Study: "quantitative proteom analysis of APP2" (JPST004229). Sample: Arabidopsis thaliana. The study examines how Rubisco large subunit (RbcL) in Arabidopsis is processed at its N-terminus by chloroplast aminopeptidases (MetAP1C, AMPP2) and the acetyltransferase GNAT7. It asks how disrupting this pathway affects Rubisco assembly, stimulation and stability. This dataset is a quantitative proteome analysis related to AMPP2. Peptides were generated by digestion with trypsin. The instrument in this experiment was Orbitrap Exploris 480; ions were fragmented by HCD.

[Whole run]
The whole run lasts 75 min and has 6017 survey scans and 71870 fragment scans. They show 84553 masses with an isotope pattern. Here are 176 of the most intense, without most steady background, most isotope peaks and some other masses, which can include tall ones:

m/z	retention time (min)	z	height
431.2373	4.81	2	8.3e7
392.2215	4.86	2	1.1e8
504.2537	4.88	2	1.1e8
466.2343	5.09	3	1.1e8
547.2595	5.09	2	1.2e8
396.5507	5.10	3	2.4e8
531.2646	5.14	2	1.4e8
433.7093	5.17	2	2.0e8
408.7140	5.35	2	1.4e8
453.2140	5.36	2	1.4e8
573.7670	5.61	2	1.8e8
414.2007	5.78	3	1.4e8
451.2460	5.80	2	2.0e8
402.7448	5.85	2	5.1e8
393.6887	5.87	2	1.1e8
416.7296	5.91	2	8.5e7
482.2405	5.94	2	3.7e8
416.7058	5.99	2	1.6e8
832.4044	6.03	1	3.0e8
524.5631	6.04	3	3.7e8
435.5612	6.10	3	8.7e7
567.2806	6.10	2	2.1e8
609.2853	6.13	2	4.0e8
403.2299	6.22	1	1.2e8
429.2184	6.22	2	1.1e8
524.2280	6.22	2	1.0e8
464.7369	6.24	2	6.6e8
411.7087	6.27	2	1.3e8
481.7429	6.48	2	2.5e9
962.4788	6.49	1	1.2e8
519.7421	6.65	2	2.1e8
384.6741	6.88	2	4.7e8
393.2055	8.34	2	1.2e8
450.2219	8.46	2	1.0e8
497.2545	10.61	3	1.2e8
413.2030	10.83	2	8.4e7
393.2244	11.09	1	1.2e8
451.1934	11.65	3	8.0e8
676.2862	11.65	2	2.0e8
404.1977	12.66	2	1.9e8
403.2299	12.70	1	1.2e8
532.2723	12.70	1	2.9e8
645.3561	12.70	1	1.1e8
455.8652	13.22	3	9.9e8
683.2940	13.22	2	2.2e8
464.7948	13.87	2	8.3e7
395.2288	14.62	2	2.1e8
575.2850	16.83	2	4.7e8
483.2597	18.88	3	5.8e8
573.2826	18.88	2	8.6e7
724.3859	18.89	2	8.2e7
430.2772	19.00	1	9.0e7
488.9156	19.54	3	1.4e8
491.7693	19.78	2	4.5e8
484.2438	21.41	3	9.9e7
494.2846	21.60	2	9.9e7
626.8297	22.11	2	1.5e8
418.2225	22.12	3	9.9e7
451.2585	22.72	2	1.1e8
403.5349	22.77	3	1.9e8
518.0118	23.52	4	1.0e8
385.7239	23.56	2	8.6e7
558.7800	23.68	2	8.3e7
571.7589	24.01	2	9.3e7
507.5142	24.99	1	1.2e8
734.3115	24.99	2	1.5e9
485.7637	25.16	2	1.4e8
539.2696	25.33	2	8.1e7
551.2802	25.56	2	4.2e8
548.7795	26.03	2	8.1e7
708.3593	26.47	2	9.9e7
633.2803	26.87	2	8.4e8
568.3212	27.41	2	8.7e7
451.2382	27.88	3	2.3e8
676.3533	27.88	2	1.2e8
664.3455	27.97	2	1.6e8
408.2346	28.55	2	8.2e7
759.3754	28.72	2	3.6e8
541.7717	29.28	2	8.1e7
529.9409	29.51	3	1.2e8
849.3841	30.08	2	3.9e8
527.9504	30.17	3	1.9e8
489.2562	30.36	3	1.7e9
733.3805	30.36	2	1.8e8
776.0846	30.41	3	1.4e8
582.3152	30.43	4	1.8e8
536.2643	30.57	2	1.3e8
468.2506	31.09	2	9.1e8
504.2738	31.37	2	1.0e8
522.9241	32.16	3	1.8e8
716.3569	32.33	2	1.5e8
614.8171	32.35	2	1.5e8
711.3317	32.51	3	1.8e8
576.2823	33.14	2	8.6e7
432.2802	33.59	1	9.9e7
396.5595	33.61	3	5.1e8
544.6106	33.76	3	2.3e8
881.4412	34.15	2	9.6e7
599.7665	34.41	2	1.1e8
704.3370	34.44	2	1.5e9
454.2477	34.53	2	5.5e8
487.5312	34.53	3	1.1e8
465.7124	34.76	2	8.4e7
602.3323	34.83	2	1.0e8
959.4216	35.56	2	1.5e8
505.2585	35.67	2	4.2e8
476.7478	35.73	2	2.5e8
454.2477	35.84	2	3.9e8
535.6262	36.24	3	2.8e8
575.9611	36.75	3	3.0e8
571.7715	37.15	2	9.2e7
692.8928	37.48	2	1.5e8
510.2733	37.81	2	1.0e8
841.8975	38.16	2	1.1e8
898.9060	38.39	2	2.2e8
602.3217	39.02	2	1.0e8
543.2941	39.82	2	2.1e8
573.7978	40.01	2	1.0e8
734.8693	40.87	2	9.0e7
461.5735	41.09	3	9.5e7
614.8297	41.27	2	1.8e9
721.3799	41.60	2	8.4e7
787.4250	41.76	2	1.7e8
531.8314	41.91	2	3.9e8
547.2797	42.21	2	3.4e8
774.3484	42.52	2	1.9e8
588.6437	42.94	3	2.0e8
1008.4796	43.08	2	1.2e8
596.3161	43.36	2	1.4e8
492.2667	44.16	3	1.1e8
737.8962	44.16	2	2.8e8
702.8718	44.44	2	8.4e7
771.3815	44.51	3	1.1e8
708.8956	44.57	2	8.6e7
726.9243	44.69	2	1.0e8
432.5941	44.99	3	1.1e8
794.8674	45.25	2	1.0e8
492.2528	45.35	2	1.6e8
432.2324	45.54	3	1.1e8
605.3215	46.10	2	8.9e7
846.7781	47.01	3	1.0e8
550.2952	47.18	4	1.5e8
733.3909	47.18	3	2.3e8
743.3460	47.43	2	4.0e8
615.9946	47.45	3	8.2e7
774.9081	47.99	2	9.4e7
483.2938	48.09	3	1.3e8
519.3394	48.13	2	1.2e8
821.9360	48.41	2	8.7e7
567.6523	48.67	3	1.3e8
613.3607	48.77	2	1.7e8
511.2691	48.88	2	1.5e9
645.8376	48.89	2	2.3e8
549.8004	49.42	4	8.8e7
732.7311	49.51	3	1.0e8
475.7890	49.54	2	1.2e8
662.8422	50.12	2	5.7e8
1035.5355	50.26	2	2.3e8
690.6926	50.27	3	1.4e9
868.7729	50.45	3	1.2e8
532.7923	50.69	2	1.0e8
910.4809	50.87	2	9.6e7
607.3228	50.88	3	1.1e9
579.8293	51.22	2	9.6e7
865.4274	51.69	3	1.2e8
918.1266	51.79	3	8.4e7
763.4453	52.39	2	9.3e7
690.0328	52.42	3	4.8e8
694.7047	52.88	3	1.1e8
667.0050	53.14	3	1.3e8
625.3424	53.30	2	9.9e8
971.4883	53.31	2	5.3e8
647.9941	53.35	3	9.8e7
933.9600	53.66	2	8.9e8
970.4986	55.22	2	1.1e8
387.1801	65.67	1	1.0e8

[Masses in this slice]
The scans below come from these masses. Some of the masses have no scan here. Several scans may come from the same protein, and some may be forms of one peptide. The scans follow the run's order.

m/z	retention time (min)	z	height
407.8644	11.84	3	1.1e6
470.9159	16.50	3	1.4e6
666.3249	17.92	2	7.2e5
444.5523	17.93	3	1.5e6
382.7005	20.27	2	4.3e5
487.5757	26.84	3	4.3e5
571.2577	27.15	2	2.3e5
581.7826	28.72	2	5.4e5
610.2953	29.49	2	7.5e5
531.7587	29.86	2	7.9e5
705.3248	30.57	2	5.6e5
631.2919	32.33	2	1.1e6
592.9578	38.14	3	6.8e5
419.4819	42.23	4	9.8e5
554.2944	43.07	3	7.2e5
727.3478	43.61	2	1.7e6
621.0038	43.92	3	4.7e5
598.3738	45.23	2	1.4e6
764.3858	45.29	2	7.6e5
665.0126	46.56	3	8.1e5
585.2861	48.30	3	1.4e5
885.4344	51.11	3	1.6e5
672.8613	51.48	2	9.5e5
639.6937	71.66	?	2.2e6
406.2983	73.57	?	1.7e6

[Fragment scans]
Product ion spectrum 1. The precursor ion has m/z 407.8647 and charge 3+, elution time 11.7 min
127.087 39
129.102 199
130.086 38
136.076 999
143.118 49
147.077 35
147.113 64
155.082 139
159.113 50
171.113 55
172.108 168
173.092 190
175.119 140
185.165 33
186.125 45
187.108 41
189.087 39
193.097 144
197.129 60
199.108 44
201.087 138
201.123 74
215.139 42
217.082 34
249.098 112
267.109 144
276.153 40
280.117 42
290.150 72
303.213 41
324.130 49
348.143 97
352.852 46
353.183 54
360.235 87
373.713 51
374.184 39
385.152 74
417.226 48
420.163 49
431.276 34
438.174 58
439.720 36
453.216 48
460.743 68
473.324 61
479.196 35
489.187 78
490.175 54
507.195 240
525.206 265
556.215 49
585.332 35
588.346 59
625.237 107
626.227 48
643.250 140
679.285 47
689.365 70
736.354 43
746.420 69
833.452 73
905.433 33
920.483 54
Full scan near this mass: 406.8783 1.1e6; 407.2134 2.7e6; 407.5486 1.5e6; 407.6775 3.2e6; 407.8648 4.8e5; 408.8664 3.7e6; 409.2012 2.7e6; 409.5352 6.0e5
Leading candidate: TPEDLDTM(ox)KR (confidence 0.90)
Protein: Pyruvate, phosphate dikinase 1, chloroplastic (PPDK, O23404)
Fragment assignments: y1 = 175.119, a2 = 171.113, b2 = 199.108, y2 = 303.213, y4++ = 276.153, y9+++ = 374.184
Another precursor seems to contribute: AEVSSGTDIGKR/3 at m/z 407.21, with b2 = 201.087, y3 = 360.235, y5 = 588.346, y7 = 746.420, y8 = 833.452, y9 = 920.483

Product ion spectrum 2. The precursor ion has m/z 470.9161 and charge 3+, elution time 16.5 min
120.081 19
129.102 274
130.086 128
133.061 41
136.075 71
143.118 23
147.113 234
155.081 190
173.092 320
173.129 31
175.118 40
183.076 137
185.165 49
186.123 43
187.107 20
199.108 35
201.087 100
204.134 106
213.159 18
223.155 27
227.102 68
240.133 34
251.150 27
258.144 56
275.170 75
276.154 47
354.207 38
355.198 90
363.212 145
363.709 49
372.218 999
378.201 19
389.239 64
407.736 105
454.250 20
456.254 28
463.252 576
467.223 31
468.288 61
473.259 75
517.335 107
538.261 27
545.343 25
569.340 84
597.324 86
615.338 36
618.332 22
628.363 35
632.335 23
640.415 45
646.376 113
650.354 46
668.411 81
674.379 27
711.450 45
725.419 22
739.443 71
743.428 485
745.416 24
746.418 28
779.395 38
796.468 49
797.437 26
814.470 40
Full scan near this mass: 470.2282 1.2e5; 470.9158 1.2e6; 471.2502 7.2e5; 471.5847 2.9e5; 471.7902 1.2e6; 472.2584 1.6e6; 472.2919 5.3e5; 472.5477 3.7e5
Leading candidate: HITDAQAEELRK (confidence 0.90)
Protein: Ferrochelatase-2, chloroplastic (FC2, O04921)
Fragment assignments: y1-H2O = 129.102, y1 = 147.113, y1-NH3 = 130.086, b4 = 467.223, y5 = 674.379, b2 = 251.150, b5 = 538.261, a2 = 223.155, y4 = 545.343, y6 = 745.416

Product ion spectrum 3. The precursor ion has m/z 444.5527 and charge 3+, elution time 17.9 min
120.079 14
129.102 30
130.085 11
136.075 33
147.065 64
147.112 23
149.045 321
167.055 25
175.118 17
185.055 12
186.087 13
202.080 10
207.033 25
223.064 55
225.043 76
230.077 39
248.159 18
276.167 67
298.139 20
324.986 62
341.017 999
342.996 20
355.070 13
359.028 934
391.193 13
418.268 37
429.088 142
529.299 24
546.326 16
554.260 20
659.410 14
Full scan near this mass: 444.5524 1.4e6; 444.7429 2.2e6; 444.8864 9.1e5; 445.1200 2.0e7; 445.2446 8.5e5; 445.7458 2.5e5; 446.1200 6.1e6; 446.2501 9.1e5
Leading candidate: KFVM(ox)QGAYDTR (confidence 0.90)
Protein: V-type proton ATPase subunit B3 (VHA-B3, Q8W4E2) (or a close relative)
Fragment assignments: b2 = 276.167, immonium Y = 136.075, y4 = 554.260, y1 = 175.118, immonium F = 120.079, y3 = 391.193

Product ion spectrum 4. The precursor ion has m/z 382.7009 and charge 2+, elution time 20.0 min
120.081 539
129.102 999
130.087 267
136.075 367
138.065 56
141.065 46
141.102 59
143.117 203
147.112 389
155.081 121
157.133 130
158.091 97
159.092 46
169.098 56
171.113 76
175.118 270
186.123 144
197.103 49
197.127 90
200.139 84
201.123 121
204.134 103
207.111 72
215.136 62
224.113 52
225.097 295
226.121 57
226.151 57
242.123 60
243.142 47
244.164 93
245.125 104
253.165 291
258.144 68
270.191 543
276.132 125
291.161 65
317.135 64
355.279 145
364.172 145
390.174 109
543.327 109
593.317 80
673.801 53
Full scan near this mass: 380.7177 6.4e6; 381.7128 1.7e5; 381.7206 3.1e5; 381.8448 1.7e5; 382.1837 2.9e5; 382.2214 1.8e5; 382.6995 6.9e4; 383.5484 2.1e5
Leading candidate: unassigned

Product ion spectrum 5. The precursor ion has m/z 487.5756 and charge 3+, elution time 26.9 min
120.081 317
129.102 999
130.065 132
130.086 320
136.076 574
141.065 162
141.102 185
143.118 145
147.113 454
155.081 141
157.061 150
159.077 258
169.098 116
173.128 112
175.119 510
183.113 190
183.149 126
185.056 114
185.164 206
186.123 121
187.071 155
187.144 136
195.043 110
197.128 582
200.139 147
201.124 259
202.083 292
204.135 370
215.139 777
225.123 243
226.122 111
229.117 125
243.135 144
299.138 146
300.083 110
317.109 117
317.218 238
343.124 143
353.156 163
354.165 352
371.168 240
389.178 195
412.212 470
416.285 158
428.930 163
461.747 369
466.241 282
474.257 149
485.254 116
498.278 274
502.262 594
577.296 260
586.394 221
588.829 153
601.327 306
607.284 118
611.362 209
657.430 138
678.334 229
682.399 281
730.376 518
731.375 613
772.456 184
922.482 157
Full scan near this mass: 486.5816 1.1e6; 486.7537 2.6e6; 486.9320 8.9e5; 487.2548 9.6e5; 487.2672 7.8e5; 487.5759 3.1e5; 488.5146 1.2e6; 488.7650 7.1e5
Leading candidate: ESAGALYHQELSR (confidence 0.60); TSNKYFSSDNIGK (confidence 0.05)
Protein: Vacuolar protein sorting-associated protein 36 (VPS36, Q9FF81), if the peptide is right
Fragment assignments for the first candidate: immonium Y = 136.076, y1 = 175.119

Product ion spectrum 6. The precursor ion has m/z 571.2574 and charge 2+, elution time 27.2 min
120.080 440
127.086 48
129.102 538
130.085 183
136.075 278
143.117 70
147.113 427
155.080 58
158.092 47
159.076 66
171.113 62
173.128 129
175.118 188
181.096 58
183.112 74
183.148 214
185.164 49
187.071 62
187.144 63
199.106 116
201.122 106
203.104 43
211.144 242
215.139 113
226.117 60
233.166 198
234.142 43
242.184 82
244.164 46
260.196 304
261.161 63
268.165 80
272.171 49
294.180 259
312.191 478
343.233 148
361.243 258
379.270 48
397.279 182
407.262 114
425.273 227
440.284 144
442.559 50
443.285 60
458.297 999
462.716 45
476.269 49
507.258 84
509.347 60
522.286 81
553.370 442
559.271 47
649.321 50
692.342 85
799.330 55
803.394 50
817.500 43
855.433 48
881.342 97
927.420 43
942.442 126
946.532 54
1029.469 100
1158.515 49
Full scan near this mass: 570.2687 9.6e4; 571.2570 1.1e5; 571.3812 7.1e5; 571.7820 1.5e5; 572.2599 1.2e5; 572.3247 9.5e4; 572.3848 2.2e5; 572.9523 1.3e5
Leading candidate: no reliable match

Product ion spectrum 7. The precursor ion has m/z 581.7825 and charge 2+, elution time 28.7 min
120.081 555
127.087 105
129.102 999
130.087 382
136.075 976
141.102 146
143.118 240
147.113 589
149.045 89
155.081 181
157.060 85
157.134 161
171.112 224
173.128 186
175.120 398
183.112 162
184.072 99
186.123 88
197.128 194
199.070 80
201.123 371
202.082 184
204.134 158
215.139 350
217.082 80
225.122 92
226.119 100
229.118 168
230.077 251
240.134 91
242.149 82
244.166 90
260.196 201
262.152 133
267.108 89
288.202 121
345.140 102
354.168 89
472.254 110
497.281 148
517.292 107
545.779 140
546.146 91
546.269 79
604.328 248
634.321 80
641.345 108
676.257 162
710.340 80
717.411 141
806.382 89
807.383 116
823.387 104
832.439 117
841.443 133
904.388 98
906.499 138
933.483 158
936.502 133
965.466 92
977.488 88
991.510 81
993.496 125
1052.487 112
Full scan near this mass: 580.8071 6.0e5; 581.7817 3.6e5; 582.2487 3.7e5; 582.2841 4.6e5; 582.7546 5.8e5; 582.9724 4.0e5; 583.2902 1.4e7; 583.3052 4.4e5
Leading candidate: NDTDLSAADLK (confidence 0.99)
Protein: Pyruvate, phosphate dikinase 1, chloroplastic (PPDK, O23404)
Fragment assignments: y1-H2O = 129.102, y1 = 147.113, y1-NH3 = 130.087, b2 = 230.077, y6 = 604.328, y2 = 260.196, a2 = 202.082, y9 = 933.483, y7 = 717.411, y8 = 832.439, y5 = 517.292, int SAAD = 345.140

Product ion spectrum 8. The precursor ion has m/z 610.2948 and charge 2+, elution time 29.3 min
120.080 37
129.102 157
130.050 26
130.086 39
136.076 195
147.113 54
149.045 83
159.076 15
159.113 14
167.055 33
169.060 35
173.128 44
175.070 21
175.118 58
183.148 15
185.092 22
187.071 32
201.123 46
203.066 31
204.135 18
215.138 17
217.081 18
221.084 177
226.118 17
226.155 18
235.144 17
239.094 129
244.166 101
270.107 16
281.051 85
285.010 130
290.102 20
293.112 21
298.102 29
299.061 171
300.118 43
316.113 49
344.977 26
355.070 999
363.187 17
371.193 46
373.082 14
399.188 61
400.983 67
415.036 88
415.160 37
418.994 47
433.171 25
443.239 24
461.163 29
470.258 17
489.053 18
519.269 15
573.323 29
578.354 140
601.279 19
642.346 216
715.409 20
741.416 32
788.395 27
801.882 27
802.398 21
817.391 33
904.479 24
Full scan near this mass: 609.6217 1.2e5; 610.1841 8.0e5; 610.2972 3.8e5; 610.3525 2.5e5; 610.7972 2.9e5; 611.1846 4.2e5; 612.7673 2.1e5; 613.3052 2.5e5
Leading candidate: EGEYVPSDVPK (confidence 0.99)
Protein: Peroxisomal acyl-coenzyme A oxidase 1 (ACX1, O65202)
Fragment assignments: y6 = 642.346, immonium Y = 136.076, y1-H2O = 129.102, y2 = 244.166, int VPSD = 399.188, y1 = 147.113, b3 = 316.113, int PSD = 300.118, y1-NH3 = 130.086, b2-H2O = 169.060, y7 = 741.416, b2 = 187.071, b4-H2O = 461.163, b3-H2O = 298.102, y8 = 904.479, y2-H2O = 226.155, a2 = 159.076

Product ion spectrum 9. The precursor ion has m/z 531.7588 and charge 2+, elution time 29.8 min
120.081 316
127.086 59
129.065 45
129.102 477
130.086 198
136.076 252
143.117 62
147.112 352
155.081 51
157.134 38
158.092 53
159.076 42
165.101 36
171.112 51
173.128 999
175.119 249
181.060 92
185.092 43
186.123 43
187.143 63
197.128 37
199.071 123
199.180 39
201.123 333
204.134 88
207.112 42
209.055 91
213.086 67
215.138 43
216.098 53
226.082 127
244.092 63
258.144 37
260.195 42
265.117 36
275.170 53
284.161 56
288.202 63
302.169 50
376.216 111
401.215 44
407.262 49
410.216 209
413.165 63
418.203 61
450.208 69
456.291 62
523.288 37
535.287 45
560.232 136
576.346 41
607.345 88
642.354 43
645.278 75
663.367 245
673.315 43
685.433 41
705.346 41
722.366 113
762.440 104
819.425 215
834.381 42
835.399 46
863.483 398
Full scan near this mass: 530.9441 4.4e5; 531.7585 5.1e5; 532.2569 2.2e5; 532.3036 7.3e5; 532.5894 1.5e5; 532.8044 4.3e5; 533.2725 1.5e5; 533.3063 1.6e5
Leading candidate: ENPDAEFIK (confidence 0.99)
Protein: Glycosyl hydrolase family protein (BGLC3, A0A1P8B9U3)
Fragment assignments: y1-H2O = 129.102, y1 = 147.112, immonium F = 120.081, y7 = 819.425, y7++ = 410.216, y1-NH3 = 130.086, int PDAEF = 560.232, b2-H2O = 226.082, y6 = 722.366, y5 = 607.345, int PDAE = 413.165, b2 = 244.092, a2 = 216.098, y3 = 407.262, y7-H2O++ = 401.215, int PDAEFI = 673.315, y2 = 260.195, y6-NH3 = 705.346
Another precursor seems to contribute: TVTVSSLTAGK/2 at m/z 532.30, with b2 = 201.123, y2 = 204.134, y3 = 275.170, b3 = 302.169, y4 = 376.216, y7 = 663.367, y9 = 863.483

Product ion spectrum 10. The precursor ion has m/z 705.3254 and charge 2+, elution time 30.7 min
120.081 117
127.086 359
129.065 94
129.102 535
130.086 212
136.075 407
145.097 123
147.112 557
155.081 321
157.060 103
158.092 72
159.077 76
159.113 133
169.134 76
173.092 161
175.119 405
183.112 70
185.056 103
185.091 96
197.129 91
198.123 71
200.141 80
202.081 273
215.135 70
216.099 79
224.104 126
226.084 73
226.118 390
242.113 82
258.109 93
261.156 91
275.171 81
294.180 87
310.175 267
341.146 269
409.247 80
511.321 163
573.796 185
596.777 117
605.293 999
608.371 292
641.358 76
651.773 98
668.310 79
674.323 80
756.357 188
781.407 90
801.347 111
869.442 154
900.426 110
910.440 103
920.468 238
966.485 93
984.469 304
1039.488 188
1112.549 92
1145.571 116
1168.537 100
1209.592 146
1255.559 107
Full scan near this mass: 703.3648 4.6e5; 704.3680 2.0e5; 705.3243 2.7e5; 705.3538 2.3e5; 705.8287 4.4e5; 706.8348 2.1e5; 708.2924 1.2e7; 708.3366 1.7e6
Leading candidate: GPSEEEVESATFK (confidence 0.99)
Protein: Probable mitochondrial saccharopine dehydrogenase-like oxidoreductase At5g39410 (At5g39410, Q8LGI2)
Fragment assignments: y1 = 147.112, y1-H2O = 129.102, a2 = 127.086, b2 = 155.081, y1-NH3 = 130.086, y9 = 1039.488, b3-H2O = 224.104, immonium F = 120.081, y11 = 1255.559, y8 = 910.440, y10 = 1168.537, y7 = 781.407, y2 = 294.180, b3 = 242.113, y12-NH3++ = 668.310

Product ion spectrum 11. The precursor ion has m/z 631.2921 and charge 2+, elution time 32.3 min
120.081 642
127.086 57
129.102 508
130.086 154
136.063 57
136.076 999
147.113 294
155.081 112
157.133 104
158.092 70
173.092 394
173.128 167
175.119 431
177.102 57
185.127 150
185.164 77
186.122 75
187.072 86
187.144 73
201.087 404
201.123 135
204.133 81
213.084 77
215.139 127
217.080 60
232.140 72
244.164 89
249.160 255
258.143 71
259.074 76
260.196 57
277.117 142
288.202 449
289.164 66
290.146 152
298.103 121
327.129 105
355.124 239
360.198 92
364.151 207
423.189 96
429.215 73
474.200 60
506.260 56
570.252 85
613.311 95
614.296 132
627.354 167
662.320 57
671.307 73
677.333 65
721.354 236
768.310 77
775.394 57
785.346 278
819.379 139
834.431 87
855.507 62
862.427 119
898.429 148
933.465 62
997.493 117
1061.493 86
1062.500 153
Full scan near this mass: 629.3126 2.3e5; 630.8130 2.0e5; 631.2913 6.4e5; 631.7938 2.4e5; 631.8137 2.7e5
Leading candidate: AEYINTFM(ox)EK (confidence 0.99)
Protein: Superoxide dismutase [Fe] 2, chloroplastic (FSD2, Q9LU64)
Fragment assignments: immonium Y = 136.076, immonium F = 120.081, y1-H2O = 129.102, b2 = 201.087, a2 = 173.092, y1 = 147.113, y6 = 785.346, b3 = 364.151, y1-NH3 = 130.086, y7 = 898.429, y8-CH4SO = 997.493, y3 = 423.189, y7-CH4SO = 834.431, y8 = 1061.493, y4 = 570.252, y6-NH3 = 768.310, y5 = 671.307, y2-H2O = 258.143, y4-CH4SO = 506.260

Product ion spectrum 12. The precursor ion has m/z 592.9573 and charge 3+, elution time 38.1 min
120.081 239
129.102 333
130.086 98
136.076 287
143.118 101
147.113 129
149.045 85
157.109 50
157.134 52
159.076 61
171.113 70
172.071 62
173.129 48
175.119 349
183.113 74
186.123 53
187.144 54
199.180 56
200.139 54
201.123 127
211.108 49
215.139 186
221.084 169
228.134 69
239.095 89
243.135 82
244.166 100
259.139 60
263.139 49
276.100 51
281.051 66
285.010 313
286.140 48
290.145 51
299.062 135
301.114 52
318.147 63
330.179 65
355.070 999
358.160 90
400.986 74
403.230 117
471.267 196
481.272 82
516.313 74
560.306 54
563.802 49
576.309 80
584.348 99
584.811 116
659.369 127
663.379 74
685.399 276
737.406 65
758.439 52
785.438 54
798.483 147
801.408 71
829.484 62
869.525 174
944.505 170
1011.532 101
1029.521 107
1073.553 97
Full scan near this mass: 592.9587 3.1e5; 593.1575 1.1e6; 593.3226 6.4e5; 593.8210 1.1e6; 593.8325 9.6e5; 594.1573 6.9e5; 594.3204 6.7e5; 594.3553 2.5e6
Leading candidate: LNDELYEVHQIM(ox)TR (confidence 0.90)
Protein: 25.3 kDa vesicle transport protein SEC22-1 (SEC221, Q94AU2)
Fragment assignments: y1 = 175.119, immonium Y = 136.076, y8 = 1029.521, y6 = 801.408, b2 = 228.134, y6-CH4SO = 737.406, y2-NH3 = 259.139, a2 = 200.139, y1-H2O = 157.109, b2-NH3 = 211.108
Another precursor seems to contribute: IEDAVVDALNK/2 at m/z 593.82, with y1 = 147.113, b2 = 243.135, b3 = 358.160, y5 = 560.306, y6 = 659.369, y7 = 758.439, y9 = 944.505, y10 = 1073.553

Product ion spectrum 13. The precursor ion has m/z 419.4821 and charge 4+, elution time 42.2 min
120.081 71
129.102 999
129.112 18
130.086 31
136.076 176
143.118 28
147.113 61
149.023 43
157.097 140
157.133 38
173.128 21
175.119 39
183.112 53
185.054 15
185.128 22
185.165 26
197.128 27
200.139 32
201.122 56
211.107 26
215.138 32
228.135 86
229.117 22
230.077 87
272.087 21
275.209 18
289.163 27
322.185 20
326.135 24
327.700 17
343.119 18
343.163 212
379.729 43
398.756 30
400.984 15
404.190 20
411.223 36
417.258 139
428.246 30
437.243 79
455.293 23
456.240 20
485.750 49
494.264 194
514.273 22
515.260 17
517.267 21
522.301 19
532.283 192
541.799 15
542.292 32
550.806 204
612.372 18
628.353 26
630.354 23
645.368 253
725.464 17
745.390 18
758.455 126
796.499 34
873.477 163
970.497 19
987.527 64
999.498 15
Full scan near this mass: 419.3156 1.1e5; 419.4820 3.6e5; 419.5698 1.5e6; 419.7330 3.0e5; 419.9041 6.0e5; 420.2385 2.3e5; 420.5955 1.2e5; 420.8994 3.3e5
Leading candidate: unassigned
Seems to contain ions of: GVLNDLLDNRK/3 at m/z 419.57, with y1 = 147.113, b2 = 157.097, y3 = 417.258, y4 = 532.283, y5 = 645.368, y6 = 758.455, y7 = 873.477, y8 = 987.527

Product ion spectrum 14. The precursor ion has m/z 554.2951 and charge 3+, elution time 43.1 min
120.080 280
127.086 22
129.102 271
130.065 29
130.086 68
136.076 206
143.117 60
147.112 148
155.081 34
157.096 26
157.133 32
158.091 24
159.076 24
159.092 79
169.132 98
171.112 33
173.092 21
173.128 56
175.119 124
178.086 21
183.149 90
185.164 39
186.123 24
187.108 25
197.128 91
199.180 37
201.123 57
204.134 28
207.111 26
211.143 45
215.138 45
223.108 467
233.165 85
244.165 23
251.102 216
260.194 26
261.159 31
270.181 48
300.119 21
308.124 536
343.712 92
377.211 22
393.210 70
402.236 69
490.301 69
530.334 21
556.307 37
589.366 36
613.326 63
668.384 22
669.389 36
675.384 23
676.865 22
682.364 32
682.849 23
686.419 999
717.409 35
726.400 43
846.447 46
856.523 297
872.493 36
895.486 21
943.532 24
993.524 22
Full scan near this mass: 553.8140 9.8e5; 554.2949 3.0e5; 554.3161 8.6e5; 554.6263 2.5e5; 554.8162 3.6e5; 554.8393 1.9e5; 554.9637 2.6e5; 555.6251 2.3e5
Leading candidate: LPSDSFAAWGVKPGTK (confidence 0.98)
Protein: Uncharacterized protein (At5g24460, A0A654G3Z0)
Fragment assignments: y7 = 686.419, immonium F = 120.080, y1-H2O = 129.102, y1 = 147.112, y7++ = 343.712, a2 = 183.149, immonium W = 159.092, y4 = 402.236, y1-NH3 = 130.086, a3 = 270.181, b2 = 211.143, y8 = 872.493, y7-NH3 = 669.389, y9 = 943.532, y5 = 530.334, int PSD = 300.119
Another precursor seems to contribute: SYGLPVITTR/2 at m/z 553.81, with y1 = 175.119, b2 = 251.102, b3 = 308.124, y3 = 377.211, y5 = 589.366, y8 = 856.523

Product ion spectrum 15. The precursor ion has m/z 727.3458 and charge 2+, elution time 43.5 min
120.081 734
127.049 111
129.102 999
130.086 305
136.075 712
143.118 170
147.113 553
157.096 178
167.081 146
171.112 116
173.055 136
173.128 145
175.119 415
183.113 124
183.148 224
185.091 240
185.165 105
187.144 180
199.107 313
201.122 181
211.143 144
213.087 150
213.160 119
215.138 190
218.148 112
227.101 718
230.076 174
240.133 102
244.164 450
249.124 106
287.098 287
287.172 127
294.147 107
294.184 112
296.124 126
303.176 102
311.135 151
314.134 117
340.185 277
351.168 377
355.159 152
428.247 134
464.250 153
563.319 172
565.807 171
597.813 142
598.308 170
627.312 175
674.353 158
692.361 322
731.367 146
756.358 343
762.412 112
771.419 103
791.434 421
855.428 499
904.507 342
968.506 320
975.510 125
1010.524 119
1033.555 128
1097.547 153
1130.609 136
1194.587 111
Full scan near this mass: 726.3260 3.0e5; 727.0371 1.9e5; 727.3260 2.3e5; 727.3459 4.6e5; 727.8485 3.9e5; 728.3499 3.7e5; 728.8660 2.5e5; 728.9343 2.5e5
Leading candidate: GDSPELVEYIGM(ox)K (confidence 0.99)
Protein: NAD(P)-binding Rossmann-fold superfamily protein (At4g18810, F4JRN8)
Fragment assignments: y1-H2O = 129.102, immonium Y = 136.075, y1 = 147.113, y7 = 855.428, y3 = 351.168, y6 = 756.358, y8-CH4SO = 904.507, y6-CH4SO = 692.361, y8 = 968.506, y1-NH3 = 130.086, int PEL = 340.185, y5 = 627.312, y5-CH4SO = 563.319, y10-CH4SO++ = 565.807, y9 = 1097.547, y4 = 464.250, y10++ = 597.813, b2 = 173.055, y10-CH4SO = 1130.609, y9-CH4SO = 1033.555, y3-CH4SO = 287.172, int SPE-H2O = 296.124, int SPE = 314.134, y10 = 1194.587, y2 = 294.147

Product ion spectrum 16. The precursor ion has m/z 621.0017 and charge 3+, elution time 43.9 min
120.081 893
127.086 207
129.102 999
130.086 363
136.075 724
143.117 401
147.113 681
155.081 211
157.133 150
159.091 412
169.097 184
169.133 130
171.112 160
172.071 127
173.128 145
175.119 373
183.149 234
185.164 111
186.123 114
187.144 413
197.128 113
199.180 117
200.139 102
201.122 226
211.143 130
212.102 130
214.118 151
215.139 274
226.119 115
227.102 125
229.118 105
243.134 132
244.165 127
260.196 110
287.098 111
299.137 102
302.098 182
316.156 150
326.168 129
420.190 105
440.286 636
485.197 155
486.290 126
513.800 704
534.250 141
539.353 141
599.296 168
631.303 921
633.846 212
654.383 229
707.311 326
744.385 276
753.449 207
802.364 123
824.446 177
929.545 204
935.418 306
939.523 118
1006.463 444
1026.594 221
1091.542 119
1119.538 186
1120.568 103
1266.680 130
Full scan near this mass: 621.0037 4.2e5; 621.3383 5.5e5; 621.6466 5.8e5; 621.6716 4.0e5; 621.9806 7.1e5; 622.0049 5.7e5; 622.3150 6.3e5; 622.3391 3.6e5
Leading candidate: VNGPNIETAARPYAFIK (confidence 0.90)
Protein: 25.3 kDa vesicle transport protein SEC22-1 (SEC221, Q94AU2)
Fragment assignments: y1-H2O = 129.102, immonium F = 120.081, immonium Y = 136.075, y1 = 147.113, y1-NH3 = 130.086, y11++ = 633.846, y15++ = 824.446, b2 = 214.118, y11 = 1266.680, a2 = 186.123, y2 = 260.196

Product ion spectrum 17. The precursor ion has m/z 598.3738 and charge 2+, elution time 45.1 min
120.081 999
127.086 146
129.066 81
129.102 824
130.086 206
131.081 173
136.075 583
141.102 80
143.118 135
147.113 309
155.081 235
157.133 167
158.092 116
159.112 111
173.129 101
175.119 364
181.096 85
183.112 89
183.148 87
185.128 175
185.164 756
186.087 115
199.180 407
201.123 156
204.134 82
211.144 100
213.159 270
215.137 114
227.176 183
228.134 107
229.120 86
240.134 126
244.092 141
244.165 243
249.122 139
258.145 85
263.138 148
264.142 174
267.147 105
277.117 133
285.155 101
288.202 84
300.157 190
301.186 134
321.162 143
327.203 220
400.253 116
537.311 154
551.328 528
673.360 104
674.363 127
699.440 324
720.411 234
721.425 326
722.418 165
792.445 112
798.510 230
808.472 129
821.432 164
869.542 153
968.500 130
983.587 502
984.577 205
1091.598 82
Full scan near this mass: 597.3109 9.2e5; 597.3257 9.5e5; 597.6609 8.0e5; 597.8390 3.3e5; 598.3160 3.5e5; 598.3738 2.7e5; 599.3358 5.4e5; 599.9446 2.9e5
Leading candidate: VINAVSVIVGPK (confidence 0.99)
Protein: NAD(P)-binding Rossmann-fold superfamily protein (At4g18810, F4JRN8)
Fragment assignments: y1-H2O = 129.102, a2 = 185.164, y10 = 983.587, y7 = 699.440, y1 = 147.113, b2 = 213.159, y2 = 244.165, y8 = 798.510, b3 = 327.203, y1-NH3 = 130.086, y9 = 869.542, y3 = 301.186, int AVS-H2O = 240.134, y4 = 400.253, int NAV = 285.155, int AVS = 258.145

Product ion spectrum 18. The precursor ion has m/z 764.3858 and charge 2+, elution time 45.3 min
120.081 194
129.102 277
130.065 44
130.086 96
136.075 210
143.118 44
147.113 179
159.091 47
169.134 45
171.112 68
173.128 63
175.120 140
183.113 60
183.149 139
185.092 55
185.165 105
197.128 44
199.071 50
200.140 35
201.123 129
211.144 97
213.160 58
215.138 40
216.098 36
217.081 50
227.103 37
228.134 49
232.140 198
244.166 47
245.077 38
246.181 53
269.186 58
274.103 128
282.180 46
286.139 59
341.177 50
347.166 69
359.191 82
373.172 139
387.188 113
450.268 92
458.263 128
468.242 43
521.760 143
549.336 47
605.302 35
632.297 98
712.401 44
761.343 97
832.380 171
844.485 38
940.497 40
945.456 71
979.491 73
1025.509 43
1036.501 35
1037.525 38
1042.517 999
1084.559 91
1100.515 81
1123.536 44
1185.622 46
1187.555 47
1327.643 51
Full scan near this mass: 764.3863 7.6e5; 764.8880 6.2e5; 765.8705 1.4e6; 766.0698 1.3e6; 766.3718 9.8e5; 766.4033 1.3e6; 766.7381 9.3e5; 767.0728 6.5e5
Leading candidate: VTDGLPLAEGLDDGR (confidence 0.99)
Protein: 25.3 kDa vesicle transport protein SEC22-1 (SEC221, Q94AU2)
Fragment assignments: y10 = 1042.517, y2 = 232.140, y8 = 832.380, y10++ = 521.760, y1 = 175.120, int LP-CO = 183.149, b4 = 373.172, b2 = 201.123, int TDG = 274.103, int TDGL = 387.188, y6 = 632.297, y7 = 761.343, int LP = 211.144, y9 = 945.456, y3 = 347.166, int GL = 171.112, a2 = 173.128, b2-H2O = 183.113, int DGL = 286.139, y13 = 1327.643, int TD = 217.081, int TD-H2O = 199.071, int PLA = 282.180, int GL-CO = 143.118, b5-H2O = 468.242

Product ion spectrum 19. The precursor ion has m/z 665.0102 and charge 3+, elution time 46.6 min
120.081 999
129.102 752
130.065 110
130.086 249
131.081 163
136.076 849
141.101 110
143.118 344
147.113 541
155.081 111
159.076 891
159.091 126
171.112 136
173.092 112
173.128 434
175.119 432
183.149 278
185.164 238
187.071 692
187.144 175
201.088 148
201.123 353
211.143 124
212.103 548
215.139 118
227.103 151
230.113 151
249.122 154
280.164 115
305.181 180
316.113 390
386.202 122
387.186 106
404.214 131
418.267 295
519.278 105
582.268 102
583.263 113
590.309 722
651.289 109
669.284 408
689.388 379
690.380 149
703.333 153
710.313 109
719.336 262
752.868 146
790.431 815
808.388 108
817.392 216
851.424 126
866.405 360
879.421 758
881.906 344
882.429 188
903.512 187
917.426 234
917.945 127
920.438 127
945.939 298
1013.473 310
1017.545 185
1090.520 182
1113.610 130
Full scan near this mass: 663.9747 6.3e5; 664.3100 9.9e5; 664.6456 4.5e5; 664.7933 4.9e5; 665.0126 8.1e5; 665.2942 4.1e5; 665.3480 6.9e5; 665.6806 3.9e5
Leading candidate: SLEDHSPLPNITVGDIGTK (confidence 0.99)
Protein: Peroxisomal acyl-coenzyme A oxidase 1 (ACX1, O65202)
Fragment assignments: y8 = 790.431, b8 = 879.421, y1-H2O = 129.102, y6 = 590.309, y1 = 147.113, a2 = 173.128, b6 = 669.284, y7 = 689.388, b2 = 201.123, y4 = 418.267, y1-NH3 = 130.086, y9 = 903.512, y10 = 1017.545, b10 = 1090.520, y3 = 305.181, a8 = 851.424, int DIGT = 387.186
Another precursor seems to contribute: DAEFFEWQEK/2 at m/z 664.79, with b2 = 187.071, b3 = 316.113, y3 = 404.214, y5 = 719.336, y6 = 866.405, y7 = 1013.473

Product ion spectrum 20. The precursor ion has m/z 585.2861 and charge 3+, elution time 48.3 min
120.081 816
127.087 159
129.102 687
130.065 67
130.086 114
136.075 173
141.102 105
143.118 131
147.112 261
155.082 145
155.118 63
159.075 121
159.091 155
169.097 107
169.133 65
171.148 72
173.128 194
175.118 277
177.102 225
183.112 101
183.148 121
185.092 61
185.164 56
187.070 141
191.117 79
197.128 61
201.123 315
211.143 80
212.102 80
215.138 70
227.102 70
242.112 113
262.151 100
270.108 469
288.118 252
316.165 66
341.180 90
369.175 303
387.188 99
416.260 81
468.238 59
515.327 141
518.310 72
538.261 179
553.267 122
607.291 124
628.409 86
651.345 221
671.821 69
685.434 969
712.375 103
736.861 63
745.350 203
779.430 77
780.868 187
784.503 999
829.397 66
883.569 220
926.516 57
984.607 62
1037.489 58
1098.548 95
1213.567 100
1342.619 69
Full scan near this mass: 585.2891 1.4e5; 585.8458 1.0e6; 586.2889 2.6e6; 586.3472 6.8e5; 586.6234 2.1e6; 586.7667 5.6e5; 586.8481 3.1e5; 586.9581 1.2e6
Leading candidate: GPSIWDSFSEKFPEK (confidence 0.90)
Protein: Beta-glucosidase 16 (BGLU16, Q9M1D0)
Fragment assignments: immonium F = 120.081, y1-H2O = 129.102, y1 = 147.112, a2 = 127.087, immonium W = 159.091, b2 = 155.082, y10++ = 607.291, y1-NH3 = 130.086, b3 = 242.112, y10 = 1213.567, y9 = 1098.548
Another precursor seems to contribute: DATVVGLVLQR/2 at m/z 585.85, with y1 = 175.118, b2 = 187.070, b3 = 288.118, b4 = 387.188, y3 = 416.260, y4 = 515.327, y5 = 628.409, y6 = 685.434, y7 = 784.503, y8 = 883.569

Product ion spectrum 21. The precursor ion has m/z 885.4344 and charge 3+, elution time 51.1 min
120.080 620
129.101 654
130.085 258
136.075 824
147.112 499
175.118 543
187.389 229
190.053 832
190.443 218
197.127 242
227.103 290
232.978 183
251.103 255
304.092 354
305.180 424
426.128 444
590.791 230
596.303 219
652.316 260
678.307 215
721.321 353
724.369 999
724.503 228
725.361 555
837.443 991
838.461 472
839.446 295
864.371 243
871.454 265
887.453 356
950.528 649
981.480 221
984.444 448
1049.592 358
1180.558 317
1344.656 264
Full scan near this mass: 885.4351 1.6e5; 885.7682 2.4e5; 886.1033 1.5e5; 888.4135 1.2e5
Leading candidate: (ac)-M(ox)NPTQKPEPVYDM(ox)VILGASGFTGK (confidence 0.90)
Protein: Probable mitochondrial saccharopine dehydrogenase-like oxidoreductase At5g39410 (At5g39410, Q8LGI2)
Fragment assignments: y8 = 724.369, y9 = 837.443, b1 = 190.053, immonium Y = 136.075, y1-H2O = 129.101, y10 = 950.528, immonium F = 120.080, y1 = 147.112, b8 = 984.444, int YDM(ox) = 426.128, y3 = 305.180, y11 = 1049.592, b2 = 304.092, b12-NH3++ = 721.321, b10 = 1180.558, int PE = 227.103, y1-NH3 = 130.085, int PV = 197.127, b10++ = 590.791, y6 = 596.303

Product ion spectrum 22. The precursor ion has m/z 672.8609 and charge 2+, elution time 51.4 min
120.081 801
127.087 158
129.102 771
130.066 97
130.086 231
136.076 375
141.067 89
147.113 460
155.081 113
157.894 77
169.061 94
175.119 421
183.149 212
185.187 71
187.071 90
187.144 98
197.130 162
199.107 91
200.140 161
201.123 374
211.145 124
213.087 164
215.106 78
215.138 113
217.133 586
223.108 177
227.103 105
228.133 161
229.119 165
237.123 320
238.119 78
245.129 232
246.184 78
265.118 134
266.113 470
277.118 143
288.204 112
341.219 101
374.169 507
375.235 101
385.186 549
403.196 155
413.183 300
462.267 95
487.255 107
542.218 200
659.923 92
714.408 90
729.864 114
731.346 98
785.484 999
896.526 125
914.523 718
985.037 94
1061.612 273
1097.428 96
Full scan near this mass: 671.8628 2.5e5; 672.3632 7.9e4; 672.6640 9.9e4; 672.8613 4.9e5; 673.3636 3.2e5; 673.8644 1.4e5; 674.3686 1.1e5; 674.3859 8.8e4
Leading candidate: EGPFELPLSSIR (confidence 0.99)
Protein: NAD(P)-binding Rossmann-fold superfamily protein (At4g18810, F4JRN8)
Fragment assignments: y7 = 785.484, immonium F = 120.081, y8 = 914.523, int PFE = 374.169, b3-H2O = 266.113, y1 = 175.119, b4-H2O = 413.183, y9 = 1061.612, b5-H2O = 542.218, y8-H2O = 896.526, y2 = 288.204, int PFEL = 487.255, y3 = 375.235, y4 = 462.267, b2-H2O = 169.061, b2 = 187.071

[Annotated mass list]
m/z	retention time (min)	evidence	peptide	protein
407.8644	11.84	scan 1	TPEDLDTM(ox)KR	PPDK
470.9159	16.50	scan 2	HITDAQAEELRK	FC2
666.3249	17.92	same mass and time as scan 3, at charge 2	KFVM(ox)QGAYDTR	VHA-B3 (or a close relative)
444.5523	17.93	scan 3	KFVM(ox)QGAYDTR	VHA-B3 (or a close relative)
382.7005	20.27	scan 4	unlabelled	-
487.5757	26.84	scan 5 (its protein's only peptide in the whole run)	ESAGALYHQELSR (uncertain)	VPS36, if the peptide is right (rests on one peptide)
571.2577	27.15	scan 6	unlabelled	-
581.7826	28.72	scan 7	NDTDLSAADLK	PPDK
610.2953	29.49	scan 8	EGEYVPSDVPK	ACX1
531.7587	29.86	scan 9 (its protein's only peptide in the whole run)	ENPDAEFIK	BGLC3 (rests on one peptide)
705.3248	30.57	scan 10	GPSEEEVESATFK	At5g39410
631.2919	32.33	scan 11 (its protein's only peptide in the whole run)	AEYINTFM(ox)EK	FSD2 (rests on one peptide)
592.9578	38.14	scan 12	LNDELYEVHQIM(ox)TR	SEC221
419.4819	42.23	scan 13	unlabelled	-
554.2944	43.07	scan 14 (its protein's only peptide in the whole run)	LPSDSFAAWGVKPGTK	Uncharacterized protein (A0A654G3Z0) (rests on one peptide)
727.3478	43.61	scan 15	GDSPELVEYIGM(ox)K	NAD(P)-binding Rossmann-fold superfamily protein (F4JRN8)
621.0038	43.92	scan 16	VNGPNIETAARPYAFIK	SEC221
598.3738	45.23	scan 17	VINAVSVIVGPK	NAD(P)-binding Rossmann-fold superfamily protein (F4JRN8)
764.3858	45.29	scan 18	VTDGLPLAEGLDDGR	SEC221
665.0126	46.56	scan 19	SLEDHSPLPNITVGDIGTK	ACX1
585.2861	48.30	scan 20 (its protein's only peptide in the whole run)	GPSIWDSFSEKFPEK	BGLU16 (rests on one peptide)
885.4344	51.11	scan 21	(ac)-M(ox)NPTQKPEPVYDM(ox)VILGASGFTGK	At5g39410
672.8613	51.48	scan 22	EGPFELPLSSIR	NAD(P)-binding Rossmann-fold superfamily protein (F4JRN8)
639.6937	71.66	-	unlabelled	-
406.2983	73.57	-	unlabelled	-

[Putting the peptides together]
- Scans 1 and 7: 2 peptides of Pyruvate, phosphate dikinase 1, chloroplastic (PPDK, O23404). These scans cover residues 258-268 and 377-386 of its 963 residues.
- Scans 8 and 19: 2 peptides of Peroxisomal acyl-coenzyme A oxidase 1 (ACX1, O65202). These scans cover residues 210-228 and 264-274 of its 664 residues.
- Scans 10 and 21: 2 peptides of Probable mitochondrial saccharopine dehydrogenase-like oxidoreductase At5g39410 (At5g39410, Q8LGI2). These scans cover residues 1-24 and 347-359 of its 454 residues.
- Scans 12, 16 and 18: 3 peptides of 25.3 kDa vesicle transport protein SEC22-1 (SEC221, Q94AU2). These scans cover residues 10-24, 99-115 and 139-152 of its 218 residues.
- Scans 15, 17 and 22: 3 peptides of NAD(P)-binding Rossmann-fold superfamily protein (At4g18810, F4JRN8). These scans cover residues 191-202, 225-237 and 421-432 of its 627 residues.